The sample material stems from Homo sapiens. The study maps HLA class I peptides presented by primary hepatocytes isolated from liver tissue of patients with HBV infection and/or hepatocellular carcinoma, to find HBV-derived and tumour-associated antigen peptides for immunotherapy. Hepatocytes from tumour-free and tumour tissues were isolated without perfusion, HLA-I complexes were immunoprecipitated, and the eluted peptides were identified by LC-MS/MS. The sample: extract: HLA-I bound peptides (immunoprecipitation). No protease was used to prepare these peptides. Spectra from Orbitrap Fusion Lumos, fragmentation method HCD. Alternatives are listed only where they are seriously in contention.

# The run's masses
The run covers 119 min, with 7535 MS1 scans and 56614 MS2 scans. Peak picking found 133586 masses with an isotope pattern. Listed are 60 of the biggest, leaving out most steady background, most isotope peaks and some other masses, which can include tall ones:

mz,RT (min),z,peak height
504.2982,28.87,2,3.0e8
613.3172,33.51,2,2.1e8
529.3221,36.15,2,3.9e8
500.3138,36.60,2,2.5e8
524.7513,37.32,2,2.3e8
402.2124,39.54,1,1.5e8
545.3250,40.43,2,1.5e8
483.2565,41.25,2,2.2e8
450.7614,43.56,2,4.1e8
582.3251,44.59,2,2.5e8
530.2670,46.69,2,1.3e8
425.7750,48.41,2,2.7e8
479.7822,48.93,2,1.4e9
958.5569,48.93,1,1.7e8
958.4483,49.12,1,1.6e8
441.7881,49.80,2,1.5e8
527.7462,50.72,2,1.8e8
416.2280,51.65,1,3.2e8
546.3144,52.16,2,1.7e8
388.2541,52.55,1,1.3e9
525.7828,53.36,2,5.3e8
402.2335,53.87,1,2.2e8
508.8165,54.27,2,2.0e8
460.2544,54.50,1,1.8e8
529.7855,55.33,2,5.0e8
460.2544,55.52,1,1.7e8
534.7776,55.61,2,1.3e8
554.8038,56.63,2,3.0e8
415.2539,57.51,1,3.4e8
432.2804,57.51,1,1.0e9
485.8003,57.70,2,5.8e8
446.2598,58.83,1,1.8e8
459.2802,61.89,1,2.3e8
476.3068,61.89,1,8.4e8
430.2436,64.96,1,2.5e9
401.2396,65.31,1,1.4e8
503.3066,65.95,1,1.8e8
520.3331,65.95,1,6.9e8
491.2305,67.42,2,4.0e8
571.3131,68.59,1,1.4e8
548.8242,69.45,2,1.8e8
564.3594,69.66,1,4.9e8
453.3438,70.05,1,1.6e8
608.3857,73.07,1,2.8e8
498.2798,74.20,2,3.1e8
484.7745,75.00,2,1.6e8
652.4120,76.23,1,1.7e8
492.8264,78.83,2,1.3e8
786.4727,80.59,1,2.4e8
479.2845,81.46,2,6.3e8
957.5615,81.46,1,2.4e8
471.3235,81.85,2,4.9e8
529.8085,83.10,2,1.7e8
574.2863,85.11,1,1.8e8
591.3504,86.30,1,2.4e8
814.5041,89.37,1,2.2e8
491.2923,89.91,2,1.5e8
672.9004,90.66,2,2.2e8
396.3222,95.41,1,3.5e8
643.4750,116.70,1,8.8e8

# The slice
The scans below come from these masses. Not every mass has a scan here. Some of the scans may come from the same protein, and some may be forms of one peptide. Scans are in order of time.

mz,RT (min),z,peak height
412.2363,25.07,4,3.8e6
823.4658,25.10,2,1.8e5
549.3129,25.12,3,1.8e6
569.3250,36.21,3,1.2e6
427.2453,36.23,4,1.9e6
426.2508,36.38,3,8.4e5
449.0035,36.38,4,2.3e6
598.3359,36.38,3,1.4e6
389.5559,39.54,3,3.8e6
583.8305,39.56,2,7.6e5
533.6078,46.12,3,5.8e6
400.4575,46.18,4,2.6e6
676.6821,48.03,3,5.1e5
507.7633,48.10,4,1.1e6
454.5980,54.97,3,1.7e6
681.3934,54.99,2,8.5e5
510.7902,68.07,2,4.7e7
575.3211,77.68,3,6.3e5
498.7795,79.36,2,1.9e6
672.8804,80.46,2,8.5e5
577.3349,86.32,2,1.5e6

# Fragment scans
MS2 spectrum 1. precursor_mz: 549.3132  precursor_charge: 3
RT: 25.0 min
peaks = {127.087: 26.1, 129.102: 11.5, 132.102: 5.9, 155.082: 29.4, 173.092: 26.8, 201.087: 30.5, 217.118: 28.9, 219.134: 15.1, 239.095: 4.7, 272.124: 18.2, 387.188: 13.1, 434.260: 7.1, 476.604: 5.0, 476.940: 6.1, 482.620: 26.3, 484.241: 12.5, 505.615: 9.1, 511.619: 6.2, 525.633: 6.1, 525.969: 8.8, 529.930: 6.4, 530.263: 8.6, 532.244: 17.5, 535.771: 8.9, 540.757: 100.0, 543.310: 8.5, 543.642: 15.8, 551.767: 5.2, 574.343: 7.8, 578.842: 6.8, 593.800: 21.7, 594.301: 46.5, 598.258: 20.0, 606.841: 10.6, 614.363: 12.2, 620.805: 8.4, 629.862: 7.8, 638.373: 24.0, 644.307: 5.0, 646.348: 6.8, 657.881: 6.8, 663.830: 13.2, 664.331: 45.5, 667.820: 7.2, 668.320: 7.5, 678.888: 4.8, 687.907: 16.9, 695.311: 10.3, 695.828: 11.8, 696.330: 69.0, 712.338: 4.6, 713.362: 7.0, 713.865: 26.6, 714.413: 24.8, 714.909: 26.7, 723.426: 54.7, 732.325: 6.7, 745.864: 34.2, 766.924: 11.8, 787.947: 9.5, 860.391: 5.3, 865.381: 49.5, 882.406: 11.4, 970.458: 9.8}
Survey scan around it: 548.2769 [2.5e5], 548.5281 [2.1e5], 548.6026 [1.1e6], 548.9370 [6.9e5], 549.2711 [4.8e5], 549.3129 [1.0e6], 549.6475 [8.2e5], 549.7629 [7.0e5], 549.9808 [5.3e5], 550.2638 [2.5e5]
Matches:
1. AEAVQKSRKVDSKSL: 0.99
Assigned peaks: 132.102 = y1; 219.134 = y2; 434.260 = y4; 574.343 = y10 2+; 638.373 = y11 2+; 687.907 = y12 2+; 723.426 = y13 2+; 482.620 = y13 3+; 787.947 = y14 2+; 525.633 = y14 3+; 201.087 = b2; 272.124 = b3; 606.841 = b11 2+; 629.862 = y11-NH3 2+; 714.909 = y13-NH3 2+; 173.092 = a2; 543.310 = precursor-H2O 3+; 543.642 = precursor-NH3 3+; 525.969 = y14 3+ isotope

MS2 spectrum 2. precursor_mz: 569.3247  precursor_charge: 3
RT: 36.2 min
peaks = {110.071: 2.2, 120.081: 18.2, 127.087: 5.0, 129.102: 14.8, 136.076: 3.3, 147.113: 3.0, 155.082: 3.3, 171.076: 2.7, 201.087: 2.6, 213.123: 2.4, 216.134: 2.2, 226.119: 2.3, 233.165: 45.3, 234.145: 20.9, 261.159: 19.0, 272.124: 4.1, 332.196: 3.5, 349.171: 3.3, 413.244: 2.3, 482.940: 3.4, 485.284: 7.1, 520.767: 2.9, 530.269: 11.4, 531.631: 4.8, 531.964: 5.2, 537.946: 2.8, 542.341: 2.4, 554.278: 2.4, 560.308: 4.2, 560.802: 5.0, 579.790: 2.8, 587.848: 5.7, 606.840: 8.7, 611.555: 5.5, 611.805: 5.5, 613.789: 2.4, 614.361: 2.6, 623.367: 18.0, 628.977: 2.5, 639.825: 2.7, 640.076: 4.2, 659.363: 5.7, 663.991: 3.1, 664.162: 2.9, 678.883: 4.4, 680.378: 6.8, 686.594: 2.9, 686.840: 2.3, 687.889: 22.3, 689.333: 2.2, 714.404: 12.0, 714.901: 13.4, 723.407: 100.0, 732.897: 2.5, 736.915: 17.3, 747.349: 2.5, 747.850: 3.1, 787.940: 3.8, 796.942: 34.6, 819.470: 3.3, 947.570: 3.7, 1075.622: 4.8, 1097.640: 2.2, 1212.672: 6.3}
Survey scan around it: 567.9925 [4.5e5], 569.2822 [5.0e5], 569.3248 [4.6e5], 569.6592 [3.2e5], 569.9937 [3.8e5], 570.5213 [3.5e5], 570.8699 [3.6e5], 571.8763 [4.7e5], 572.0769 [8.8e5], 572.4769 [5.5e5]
Matches:
1. LFAEAVQKSRKVDSK: 0.99
Assigned peaks: 147.113 = y1; 234.145 = y2; 349.171 = y3; 819.470 = y7; 947.570 = y8; 1075.622 = y9; 587.848 = y10 2+; 623.367 = y11 2+; 687.889 = y12 2+; 723.407 = y13 2+; 796.942 = y14 2+; 531.631 = y14 3+; 261.159 = b2; 332.196 = b3; 736.915 = b13 2+; 129.102 = y1-H2O; 216.134 = y2-H2O; 614.361 = y11-H2O 2+; 678.883 = y12-H2O 2+; 714.404 = y13-H2O 2+; 787.940 = y14-H2O 2+; 233.165 = a2; 201.087 = internal AE; 272.124 = internal AEA; 120.081 = immonium F; 531.964 = y14 3+ isotope; 714.901 = y13-H2O 2+ isotope

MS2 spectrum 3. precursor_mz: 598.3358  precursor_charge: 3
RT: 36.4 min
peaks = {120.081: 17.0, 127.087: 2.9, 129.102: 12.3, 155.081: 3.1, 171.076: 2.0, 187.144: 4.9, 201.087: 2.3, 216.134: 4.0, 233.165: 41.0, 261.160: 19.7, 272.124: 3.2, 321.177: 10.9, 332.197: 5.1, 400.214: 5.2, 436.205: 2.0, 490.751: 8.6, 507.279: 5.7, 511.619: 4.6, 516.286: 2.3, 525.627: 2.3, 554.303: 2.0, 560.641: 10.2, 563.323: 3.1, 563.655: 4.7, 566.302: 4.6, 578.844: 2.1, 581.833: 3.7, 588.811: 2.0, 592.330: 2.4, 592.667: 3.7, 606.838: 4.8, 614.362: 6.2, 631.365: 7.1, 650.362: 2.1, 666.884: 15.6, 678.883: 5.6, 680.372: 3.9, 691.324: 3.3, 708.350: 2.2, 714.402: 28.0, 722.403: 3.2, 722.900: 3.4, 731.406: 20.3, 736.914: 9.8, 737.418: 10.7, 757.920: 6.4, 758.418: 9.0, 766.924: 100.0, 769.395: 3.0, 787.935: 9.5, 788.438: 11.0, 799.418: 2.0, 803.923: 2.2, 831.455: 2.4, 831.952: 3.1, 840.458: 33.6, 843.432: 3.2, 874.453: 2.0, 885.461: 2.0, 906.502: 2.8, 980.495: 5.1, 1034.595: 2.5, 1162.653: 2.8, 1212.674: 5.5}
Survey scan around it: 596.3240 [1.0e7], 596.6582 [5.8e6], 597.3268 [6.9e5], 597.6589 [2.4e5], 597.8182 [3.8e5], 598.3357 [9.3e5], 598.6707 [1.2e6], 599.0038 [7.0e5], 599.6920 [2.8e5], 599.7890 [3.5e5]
Relative to scan 2, the neutral mass is about 87.03 Da heavier. Shared peaks include that scan's b2, b3 and b13 2+. Shifted by that mass: that scan's y2 to 321.177 (y3 here), y3 to 436.205 (y4 here), y7 to 906.502 (y8 here), y8 to 1034.595 (y9 here), y9 to 1162.653 (y10 here).
Matches:
1. LFAEAVQKSRKVDSKS: 0.99
Assigned peaks: 321.177 = y3; 436.205 = y4; 906.502 = y8; 1034.595 = y9; 1162.653 = y10; 581.833 = y10 2+; 631.365 = y11 2+; 666.884 = y12 2+; 731.406 = y13 2+; 766.924 = y14 2+; 511.619 = y14 3+; 840.458 = y15 2+; 560.641 = y15 3+; 261.160 = b2; 332.197 = b3; 736.914 = b13 2+; 216.134 = y2-H2O; 722.403 = y13-H2O 2+; 757.920 = y14-H2O 2+; 831.455 = y15-H2O 2+; 831.952 = y15-NH3 2+; 233.165 = a2; 592.330 = precursor-H2O 3+; 201.087 = internal AE; 272.124 = internal AEA; 120.081 = immonium F; 592.667 = precursor-H2O 3+ isotope; 722.900 = y13-H2O 2+ isotope; 737.418 = b13 2+ isotope; 758.418 = y14-H2O 2+ isotope

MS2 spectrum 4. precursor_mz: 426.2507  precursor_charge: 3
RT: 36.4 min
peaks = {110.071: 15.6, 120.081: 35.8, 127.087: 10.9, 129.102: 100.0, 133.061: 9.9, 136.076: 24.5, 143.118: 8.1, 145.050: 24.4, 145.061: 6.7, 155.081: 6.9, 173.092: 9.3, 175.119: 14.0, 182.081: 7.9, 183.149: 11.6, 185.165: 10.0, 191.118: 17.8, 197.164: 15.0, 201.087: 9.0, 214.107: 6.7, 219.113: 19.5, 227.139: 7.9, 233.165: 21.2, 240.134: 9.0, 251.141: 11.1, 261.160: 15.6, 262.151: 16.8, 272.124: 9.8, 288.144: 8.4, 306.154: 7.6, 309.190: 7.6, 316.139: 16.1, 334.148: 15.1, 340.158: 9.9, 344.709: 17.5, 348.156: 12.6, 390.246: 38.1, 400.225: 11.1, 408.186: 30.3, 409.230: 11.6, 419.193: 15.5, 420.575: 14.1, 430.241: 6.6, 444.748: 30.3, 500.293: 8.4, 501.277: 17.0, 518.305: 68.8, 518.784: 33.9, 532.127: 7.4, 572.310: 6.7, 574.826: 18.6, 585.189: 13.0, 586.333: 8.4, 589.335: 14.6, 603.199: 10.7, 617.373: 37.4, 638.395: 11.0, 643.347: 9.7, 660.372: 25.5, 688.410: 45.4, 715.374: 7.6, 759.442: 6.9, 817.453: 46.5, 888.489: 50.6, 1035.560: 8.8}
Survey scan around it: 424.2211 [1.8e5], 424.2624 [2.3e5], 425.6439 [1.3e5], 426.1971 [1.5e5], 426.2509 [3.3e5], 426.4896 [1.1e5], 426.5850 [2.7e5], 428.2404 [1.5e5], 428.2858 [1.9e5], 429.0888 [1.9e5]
Matches:
1. KLFAEAVQKSR: 0.99
Assigned peaks: 175.119 = y1; 262.151 = y2; 390.246 = y3; 518.305 = y4; 617.373 = y5; 309.190 = y5 2+; 688.410 = y6; 344.709 = y6 2+; 817.453 = y7; 409.230 = y7 2+; 888.489 = y8; 444.748 = y8 2+; 1035.560 = y9; 574.826 = y10 2+; 589.335 = b5; 660.372 = b6; 759.442 = b7; 500.293 = y4-H2O; 501.277 = y4-NH3; 251.141 = y4-NH3 2+; 400.225 = y7-H2O 2+; 572.310 = b5-NH3; 643.347 = b6-NH3; 420.575 = precursor-NH3 3+; 173.092 = internal AE-CO; 191.118 = internal FA-CO; 201.087 = internal AE; 219.113 = internal FA; 233.165 = internal LF-CO; 261.160 = internal LF; 272.124 = internal AEA; 348.156 = internal FAE; 419.193 = internal FAEA; 120.081 = immonium F

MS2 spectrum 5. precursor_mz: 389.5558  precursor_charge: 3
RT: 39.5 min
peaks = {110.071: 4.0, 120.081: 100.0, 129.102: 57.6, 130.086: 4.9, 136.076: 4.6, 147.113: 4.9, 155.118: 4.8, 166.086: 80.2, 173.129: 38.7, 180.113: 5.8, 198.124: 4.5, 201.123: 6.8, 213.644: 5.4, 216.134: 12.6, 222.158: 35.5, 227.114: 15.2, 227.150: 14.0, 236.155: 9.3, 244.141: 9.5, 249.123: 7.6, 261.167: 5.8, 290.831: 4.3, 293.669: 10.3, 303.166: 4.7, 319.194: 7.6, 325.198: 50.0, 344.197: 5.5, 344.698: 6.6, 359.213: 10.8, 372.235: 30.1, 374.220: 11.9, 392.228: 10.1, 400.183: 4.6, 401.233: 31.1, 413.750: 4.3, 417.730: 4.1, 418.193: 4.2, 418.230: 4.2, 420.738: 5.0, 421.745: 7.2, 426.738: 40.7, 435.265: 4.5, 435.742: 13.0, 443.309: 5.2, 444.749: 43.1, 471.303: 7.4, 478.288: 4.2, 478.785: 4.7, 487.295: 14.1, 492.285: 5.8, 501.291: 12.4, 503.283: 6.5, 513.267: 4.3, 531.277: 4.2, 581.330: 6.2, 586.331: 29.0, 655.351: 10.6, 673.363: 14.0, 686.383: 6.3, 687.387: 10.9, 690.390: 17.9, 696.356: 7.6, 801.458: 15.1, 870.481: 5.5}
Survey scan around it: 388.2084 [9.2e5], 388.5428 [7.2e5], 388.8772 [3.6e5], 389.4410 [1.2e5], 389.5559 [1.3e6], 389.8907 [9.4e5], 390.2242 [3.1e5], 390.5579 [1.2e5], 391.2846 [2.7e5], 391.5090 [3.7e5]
Matches:
1. SRKVDSKSLF: 0.99
Assigned peaks: 166.086 = y1; 581.330 = y5; 696.356 = y6; 244.141 = b2; 372.235 = b3; 471.303 = b4; 236.155 = b4 2+; 586.331 = b5; 293.669 = b5 2+; 673.363 = b6; 801.458 = b7; 401.233 = b7 2+; 444.749 = b8 2+; 501.291 = b9 2+; 227.114 = b2-NH3; 227.150 = b4-H2O 2+; 655.351 = b6-H2O; 392.228 = b7-H2O 2+; 870.481 = b8-H2O; 435.742 = b8-H2O 2+; 492.285 = b9-H2O 2+; 443.309 = a4; 173.129 = internal SL-CO; 198.124 = internal SK-H2O; 201.123 = internal SL; 216.134 = internal SK; 303.166 = internal SKS; 418.193 = internal DSKS; 120.081 = immonium F

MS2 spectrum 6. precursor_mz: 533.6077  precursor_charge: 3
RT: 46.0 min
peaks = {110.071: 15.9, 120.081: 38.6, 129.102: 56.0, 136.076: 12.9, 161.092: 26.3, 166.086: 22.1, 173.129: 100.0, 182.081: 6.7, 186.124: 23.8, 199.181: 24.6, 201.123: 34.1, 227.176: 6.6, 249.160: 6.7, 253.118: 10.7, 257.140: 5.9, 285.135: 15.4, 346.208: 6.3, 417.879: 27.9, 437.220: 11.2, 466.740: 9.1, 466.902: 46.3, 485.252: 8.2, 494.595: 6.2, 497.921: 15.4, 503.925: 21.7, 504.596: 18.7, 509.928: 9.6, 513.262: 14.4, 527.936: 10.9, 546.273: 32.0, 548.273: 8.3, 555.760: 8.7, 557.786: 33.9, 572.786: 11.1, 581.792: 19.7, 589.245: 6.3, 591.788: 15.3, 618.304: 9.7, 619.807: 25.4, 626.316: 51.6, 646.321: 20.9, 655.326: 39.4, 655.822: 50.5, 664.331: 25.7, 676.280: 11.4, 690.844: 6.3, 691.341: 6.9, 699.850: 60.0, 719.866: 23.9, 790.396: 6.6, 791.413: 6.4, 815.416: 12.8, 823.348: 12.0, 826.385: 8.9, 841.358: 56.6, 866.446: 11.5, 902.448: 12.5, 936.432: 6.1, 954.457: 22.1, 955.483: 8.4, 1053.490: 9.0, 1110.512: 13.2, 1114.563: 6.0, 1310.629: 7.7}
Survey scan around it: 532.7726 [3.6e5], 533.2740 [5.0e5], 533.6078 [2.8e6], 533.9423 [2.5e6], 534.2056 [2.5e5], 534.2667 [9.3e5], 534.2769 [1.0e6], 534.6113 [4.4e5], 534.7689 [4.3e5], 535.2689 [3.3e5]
Matches:
1. SLFHYRQYSAGKAA: 0.99
Assigned peaks: 161.092 = y2; 346.208 = y4; 1114.563 = y10; 557.786 = y10 2+; 626.316 = y11 2+; 417.879 = y11 3+; 699.850 = y12 2+; 466.902 = y12 3+; 504.596 = y13 3+; 201.123 = b2; 485.252 = b4; 466.740 = b7 2+; 548.273 = b8 2+; 591.788 = b9 2+; 1310.629 = b11; 655.822 = b11 2+; 719.866 = b12 2+; 690.844 = y12-H2O 2+; 691.341 = y12-NH3 2+; 618.304 = b10-H2O 2+; 173.129 = a2; 527.936 = precursor-NH3 3+; 186.124 = internal GK; 257.140 = internal FH-CO; 285.135 = internal FH; 110.071 = immonium H; 120.081 = immonium F; 136.076 = immonium Y

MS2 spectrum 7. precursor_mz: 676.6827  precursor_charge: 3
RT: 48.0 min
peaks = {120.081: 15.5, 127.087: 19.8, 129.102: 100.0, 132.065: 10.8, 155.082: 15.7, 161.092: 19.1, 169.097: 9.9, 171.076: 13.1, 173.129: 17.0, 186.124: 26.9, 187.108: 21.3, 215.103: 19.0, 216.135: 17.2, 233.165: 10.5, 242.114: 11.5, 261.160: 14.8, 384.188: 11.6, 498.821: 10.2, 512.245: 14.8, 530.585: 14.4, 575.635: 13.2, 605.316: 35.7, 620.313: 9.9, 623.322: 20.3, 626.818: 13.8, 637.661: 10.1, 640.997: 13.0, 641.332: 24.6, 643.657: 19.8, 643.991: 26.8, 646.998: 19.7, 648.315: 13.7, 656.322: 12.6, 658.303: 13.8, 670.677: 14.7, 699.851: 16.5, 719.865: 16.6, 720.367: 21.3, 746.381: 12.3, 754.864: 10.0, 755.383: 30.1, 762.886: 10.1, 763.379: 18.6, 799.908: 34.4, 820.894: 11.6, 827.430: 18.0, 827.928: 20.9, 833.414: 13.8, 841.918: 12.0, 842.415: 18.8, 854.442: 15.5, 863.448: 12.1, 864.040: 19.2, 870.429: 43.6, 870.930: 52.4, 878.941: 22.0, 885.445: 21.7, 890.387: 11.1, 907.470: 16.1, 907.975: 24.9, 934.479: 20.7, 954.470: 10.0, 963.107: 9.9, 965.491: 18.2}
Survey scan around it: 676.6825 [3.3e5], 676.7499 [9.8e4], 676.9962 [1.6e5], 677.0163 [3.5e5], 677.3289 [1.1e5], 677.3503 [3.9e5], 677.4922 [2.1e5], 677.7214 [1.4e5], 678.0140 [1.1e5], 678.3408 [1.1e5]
Against scan 6, this peptide measures about 429.22 Da heavier. Recurring here: that scan's y2 and y12 2+. Shifted by that mass, divided by the ion's charge: that scan's b8 2+ to 762.886 (b12 2+ here), b11 2+ to 870.429 (b15 2+ here), b12 2+ to 934.479 (b16 2+ here).
Matches:
1. VDSKSLFHYRQYSAGKAA: 0.90
Assigned peaks: 161.092 = y2; 699.851 = y12 2+; 799.908 = y14 2+; 907.470 = y16 2+; 605.316 = y16 3+; 643.657 = y17 3+; 215.103 = b2; 762.886 = b12 2+; 841.918 = b14 2+; 870.429 = b15 2+; 934.479 = b16 2+; 187.108 = a2; 670.677 = precursor-H2O 3+; 120.081 = immonium F; 643.991 = y17 3+ isotope; 842.415 = b14 2+ isotope; 870.930 = b15 2+ isotope; 907.975 = y16 2+ isotope

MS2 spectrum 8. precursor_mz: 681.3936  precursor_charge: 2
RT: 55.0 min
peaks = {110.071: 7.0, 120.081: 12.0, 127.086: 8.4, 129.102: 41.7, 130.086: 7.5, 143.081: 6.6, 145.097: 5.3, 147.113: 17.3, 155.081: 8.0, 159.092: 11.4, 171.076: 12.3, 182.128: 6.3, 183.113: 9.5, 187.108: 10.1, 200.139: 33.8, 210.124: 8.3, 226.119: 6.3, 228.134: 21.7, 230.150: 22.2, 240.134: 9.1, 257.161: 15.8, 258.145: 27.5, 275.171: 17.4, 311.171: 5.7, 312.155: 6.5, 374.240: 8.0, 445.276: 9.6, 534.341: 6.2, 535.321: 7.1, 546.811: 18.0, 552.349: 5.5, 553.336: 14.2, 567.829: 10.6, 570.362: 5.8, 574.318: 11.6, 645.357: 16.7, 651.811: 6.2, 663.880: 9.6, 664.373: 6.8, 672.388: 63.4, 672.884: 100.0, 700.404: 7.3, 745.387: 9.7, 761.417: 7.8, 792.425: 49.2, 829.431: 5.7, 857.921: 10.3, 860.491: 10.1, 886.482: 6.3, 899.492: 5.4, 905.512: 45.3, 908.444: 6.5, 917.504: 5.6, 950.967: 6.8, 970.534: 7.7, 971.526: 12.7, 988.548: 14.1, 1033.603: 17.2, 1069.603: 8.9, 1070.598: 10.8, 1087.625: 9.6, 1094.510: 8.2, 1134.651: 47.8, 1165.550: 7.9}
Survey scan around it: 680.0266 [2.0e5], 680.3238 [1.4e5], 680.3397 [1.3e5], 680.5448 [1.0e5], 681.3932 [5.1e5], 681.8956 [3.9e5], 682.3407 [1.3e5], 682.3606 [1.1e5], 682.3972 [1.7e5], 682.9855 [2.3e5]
Matches:
1. QVTKLFAEAVQK: 0.99
Assigned peaks: 147.113 = y1; 275.171 = y2; 374.240 = y3; 445.276 = y4; 574.318 = y5; 645.357 = y6; 792.425 = y7; 905.512 = y8; 1033.603 = y9; 1134.651 = y10; 567.829 = y10 2+; 228.134 = b2; 570.362 = b5; 917.504 = b8; 988.548 = b9; 129.102 = y1-H2O; 130.086 = y1-NH3; 257.161 = y2-H2O; 258.145 = y2-NH3; 210.124 = b2-H2O; 311.171 = b3-H2O; 312.155 = b3-NH3; 552.349 = b5-H2O; 553.336 = b5-NH3; 700.404 = b6-NH3; 899.492 = b8-H2O; 970.534 = b9-H2O; 971.526 = b9-NH3; 1069.603 = b10-H2O; 200.139 = a2; 672.388 = precursor-H2O 2+; 672.884 = precursor-NH3 2+; 230.150 = internal TK; 120.081 = immonium F; 1070.598 = b10-H2O isotope

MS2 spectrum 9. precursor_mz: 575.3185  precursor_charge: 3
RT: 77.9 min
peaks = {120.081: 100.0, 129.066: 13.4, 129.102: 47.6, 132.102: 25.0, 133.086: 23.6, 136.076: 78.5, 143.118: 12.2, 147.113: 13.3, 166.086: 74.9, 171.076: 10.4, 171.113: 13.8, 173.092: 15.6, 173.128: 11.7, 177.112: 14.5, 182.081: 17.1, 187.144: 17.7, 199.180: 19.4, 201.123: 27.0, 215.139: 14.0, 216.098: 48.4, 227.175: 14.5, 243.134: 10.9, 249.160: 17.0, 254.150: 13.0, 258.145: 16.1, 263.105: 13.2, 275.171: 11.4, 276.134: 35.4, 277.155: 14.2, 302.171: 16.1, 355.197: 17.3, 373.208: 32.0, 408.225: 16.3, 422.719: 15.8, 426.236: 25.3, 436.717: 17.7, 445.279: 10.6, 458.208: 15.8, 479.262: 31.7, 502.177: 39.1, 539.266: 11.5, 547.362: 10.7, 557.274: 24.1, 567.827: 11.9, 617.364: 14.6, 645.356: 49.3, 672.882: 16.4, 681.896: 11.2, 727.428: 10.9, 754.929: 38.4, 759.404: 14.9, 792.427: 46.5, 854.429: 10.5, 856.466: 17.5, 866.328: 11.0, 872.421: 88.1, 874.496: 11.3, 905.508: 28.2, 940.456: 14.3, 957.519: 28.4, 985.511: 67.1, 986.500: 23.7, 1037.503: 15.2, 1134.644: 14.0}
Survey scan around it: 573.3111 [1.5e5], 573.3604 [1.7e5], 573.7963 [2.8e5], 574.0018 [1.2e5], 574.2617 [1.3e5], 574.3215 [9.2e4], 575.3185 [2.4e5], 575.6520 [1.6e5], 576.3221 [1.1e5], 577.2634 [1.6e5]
Against scan 8, the neutral mass is about 362.16 Da heavier. Shared peaks include scan 8's y1, y2, y4, y6, y7, y8, y10 and y10 2+.
Matches:
1. TNFQVTKLFAEAVQK: 0.99
Assigned peaks: 147.113 = y1; 275.171 = y2; 445.279 = y4; 645.356 = y6; 792.427 = y7; 905.508 = y8; 1134.644 = y10; 567.827 = y10 2+; 617.364 = y11 2+; 754.929 = y13 2+; 216.098 = b2; 129.102 = y1-H2O; 258.145 = y2-NH3; 672.882 = y12-NH3 2+; 120.081 = immonium F

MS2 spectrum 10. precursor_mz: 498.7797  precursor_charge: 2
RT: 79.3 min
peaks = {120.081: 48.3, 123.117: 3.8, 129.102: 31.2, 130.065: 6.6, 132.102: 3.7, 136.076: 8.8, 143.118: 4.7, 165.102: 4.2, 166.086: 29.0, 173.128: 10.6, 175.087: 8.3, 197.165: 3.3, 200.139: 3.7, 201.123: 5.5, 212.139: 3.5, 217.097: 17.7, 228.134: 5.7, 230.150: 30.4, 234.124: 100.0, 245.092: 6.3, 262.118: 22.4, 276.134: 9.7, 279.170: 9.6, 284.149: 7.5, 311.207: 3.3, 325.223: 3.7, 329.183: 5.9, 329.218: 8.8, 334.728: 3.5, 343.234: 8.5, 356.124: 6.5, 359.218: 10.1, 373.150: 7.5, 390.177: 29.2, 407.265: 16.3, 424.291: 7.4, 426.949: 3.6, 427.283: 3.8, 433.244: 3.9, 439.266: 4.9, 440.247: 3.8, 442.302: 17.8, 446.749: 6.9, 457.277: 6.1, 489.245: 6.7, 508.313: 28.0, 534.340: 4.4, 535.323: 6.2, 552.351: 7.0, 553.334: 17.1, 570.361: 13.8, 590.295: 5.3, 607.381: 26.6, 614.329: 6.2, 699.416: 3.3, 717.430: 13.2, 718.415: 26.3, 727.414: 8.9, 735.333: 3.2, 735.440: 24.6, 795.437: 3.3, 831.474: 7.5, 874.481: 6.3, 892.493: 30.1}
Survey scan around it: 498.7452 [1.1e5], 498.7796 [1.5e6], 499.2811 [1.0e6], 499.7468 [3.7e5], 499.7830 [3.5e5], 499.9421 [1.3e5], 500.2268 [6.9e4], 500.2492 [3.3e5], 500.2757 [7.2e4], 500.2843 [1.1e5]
Matches:
1. NFQVTKLF: 0.99
Assigned peaks: 166.086 = y1; 279.170 = y2; 407.265 = y3; 508.313 = y4; 607.381 = y5; 735.440 = y6; 262.118 = b2; 390.177 = b3; 489.245 = b4; 590.295 = b5; 831.474 = b7; 717.430 = y6-H2O; 718.415 = y6-NH3; 359.218 = y6-H2O 2+; 433.244 = y7-NH3 2+; 245.092 = b2-NH3; 373.150 = b3-NH3; 234.124 = a2; 173.128 = internal VT-CO; 200.139 = internal QV-CO; 201.123 = internal VT; 212.139 = internal TK-H2O; 228.134 = internal QV; 230.150 = internal TK; 276.134 = internal FQ; 311.207 = internal VTK-H2O; 325.223 = internal TKL-H2O; 329.183 = internal QVT; 329.218 = internal VTK; 343.234 = internal TKL; 442.302 = internal VTKL; 457.277 = internal QVTK; 120.081 = immonium F

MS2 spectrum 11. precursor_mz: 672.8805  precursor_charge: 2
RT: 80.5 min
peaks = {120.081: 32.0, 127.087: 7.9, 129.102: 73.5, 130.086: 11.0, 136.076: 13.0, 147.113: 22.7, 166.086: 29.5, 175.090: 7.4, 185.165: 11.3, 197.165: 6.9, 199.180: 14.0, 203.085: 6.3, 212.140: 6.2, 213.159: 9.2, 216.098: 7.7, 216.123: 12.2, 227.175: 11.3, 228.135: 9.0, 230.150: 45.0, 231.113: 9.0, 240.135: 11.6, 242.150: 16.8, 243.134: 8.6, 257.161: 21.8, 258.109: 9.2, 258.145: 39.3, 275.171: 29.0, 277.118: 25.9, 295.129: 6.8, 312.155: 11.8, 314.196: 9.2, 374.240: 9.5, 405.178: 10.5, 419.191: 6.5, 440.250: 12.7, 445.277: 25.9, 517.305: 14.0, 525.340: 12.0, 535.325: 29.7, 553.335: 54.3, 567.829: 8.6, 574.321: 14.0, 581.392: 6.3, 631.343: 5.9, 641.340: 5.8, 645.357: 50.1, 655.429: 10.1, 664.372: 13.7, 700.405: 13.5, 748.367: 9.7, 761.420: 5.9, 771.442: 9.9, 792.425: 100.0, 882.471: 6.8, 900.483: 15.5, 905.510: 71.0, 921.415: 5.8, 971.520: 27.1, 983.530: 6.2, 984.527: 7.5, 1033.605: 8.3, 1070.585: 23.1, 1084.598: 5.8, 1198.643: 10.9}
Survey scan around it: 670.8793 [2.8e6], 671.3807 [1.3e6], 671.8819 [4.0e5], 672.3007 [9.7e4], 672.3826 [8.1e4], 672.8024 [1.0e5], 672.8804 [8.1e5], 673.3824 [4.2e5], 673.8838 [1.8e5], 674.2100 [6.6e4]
Relative to scan 8, the neutral mass is about 17.03 Da lighter. Recurring here: scan 8's y3, y4, y5, y6, y7, y8, y9 and y10 2+. Moved by the same mass: scan 8's b5 to 553.335, b8 to 900.483, b9 to 971.520.
Matches:
1. [Gln->pyro-Glu]-QVTKLFAEAVQK: 0.99
Assigned peaks: 147.113 = y1; 275.171 = y2; 374.240 = y3; 445.277 = y4; 574.321 = y5; 645.357 = y6; 792.425 = y7; 905.510 = y8; 1033.605 = y9; 517.305 = y9 2+; 567.829 = y10 2+; 312.155 = b3; 440.250 = b4; 553.335 = b5; 700.405 = b6; 771.442 = b7; 900.483 = b8; 971.520 = b9; 1070.585 = b10; 1198.643 = b11; 129.102 = y1-H2O; 130.086 = y1-NH3; 257.161 = y2-H2O; 258.145 = y2-NH3; 295.129 = b3-NH3; 535.325 = b5-H2O; 882.471 = b8-H2O; 525.340 = a5; 664.372 = precursor-NH3 2+; 212.140 = internal TK-H2O; 228.135 = internal VQ; 230.150 = internal TK; 419.191 = internal FAEA; 120.081 = immonium F

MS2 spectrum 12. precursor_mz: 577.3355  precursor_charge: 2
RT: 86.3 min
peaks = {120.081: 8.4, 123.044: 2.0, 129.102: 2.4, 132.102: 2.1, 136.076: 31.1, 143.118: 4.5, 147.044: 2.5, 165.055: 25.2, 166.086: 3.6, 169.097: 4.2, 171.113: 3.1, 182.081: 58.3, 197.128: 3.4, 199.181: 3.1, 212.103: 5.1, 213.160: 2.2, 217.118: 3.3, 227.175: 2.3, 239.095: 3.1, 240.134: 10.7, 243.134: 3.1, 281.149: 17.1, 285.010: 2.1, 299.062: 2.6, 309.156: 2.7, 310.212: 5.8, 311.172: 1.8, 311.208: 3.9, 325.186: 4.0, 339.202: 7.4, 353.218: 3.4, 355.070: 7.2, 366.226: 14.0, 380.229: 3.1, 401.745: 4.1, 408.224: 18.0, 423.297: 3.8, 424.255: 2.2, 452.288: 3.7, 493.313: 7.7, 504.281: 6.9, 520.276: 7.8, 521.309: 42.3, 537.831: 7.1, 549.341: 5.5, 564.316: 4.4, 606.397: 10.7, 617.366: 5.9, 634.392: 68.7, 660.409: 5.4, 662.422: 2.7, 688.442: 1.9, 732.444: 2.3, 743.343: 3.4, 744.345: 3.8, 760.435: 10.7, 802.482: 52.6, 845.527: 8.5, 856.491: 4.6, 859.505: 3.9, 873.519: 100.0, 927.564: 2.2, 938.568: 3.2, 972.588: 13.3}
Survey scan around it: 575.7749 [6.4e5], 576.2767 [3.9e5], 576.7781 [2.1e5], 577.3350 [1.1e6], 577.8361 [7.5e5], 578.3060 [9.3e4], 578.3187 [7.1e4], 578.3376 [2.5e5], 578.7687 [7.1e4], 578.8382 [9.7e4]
Matches:
1. LPNPVIPAAVY: 0.98
Assigned peaks: 182.081 = y1; 281.149 = y2; 520.276 = y5; 325.186 = b3; 521.309 = b5; 634.392 = b6; 802.482 = b8; 873.519 = b9; 972.588 = b10; 504.281 = b5-NH3; 617.366 = b6-NH3; 856.491 = b9-NH3; 493.313 = a5; 606.397 = a6; 845.527 = a9; 143.118 = internal AV-CO; 169.097 = internal PA; 171.113 = internal AV; 197.128 = internal PV; 212.103 = internal PN; 213.160 = internal VI; 240.134 = internal PAA; 309.156 = internal PNP; 310.212 = internal PVI; 311.172 = internal NPV; 339.202 = internal PAAV; 353.218 = internal IPAA; 408.224 = internal PNPV; 424.255 = internal NPVI; 549.341 = internal PVIPAA; 136.076 = immonium Y

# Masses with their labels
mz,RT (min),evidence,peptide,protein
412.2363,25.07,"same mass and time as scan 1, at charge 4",AEAVQKSRKVDSKSL,CPS1
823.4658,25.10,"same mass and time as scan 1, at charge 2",AEAVQKSRKVDSKSL,CPS1
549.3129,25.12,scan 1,AEAVQKSRKVDSKSL,CPS1
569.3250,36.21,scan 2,LFAEAVQKSRKVDSK,CPS1
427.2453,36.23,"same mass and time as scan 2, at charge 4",LFAEAVQKSRKVDSK,CPS1
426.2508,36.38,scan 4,KLFAEAVQKSR,CPS1
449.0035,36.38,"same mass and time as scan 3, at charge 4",LFAEAVQKSRKVDSKS,CPS1
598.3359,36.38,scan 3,LFAEAVQKSRKVDSKS,CPS1
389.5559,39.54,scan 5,SRKVDSKSLF,CPS1
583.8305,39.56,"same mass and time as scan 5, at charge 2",SRKVDSKSLF,CPS1
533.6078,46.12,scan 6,SLFHYRQYSAGKAA,CPS1
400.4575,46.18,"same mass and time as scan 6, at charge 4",SLFHYRQYSAGKAA,CPS1
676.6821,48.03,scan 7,VDSKSLFHYRQYSAGKAA,CPS1
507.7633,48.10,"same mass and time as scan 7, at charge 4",VDSKSLFHYRQYSAGKAA,CPS1
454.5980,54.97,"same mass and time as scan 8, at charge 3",QVTKLFAEAVQK,CPS1
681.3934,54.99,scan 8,QVTKLFAEAVQK,CPS1
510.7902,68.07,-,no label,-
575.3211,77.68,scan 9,TNFQVTKLFAEAVQK,CPS1
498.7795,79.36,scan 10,NFQVTKLF,CPS1
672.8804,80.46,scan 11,[Gln->pyro-Glu]-QVTKLFAEAVQK,CPS1
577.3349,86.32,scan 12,LPNPVIPAAVY,PIK3R1

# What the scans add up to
- Scans 1, 2, 3, 4, 5, 6, 7, 8, 9, 10 and 11: 10 peptides of Carbamoyl-phosphate synthase [ammonia], mitochondrial (CPS1, P31327). These scans cover residues 1465-1500 of its 1500 residues.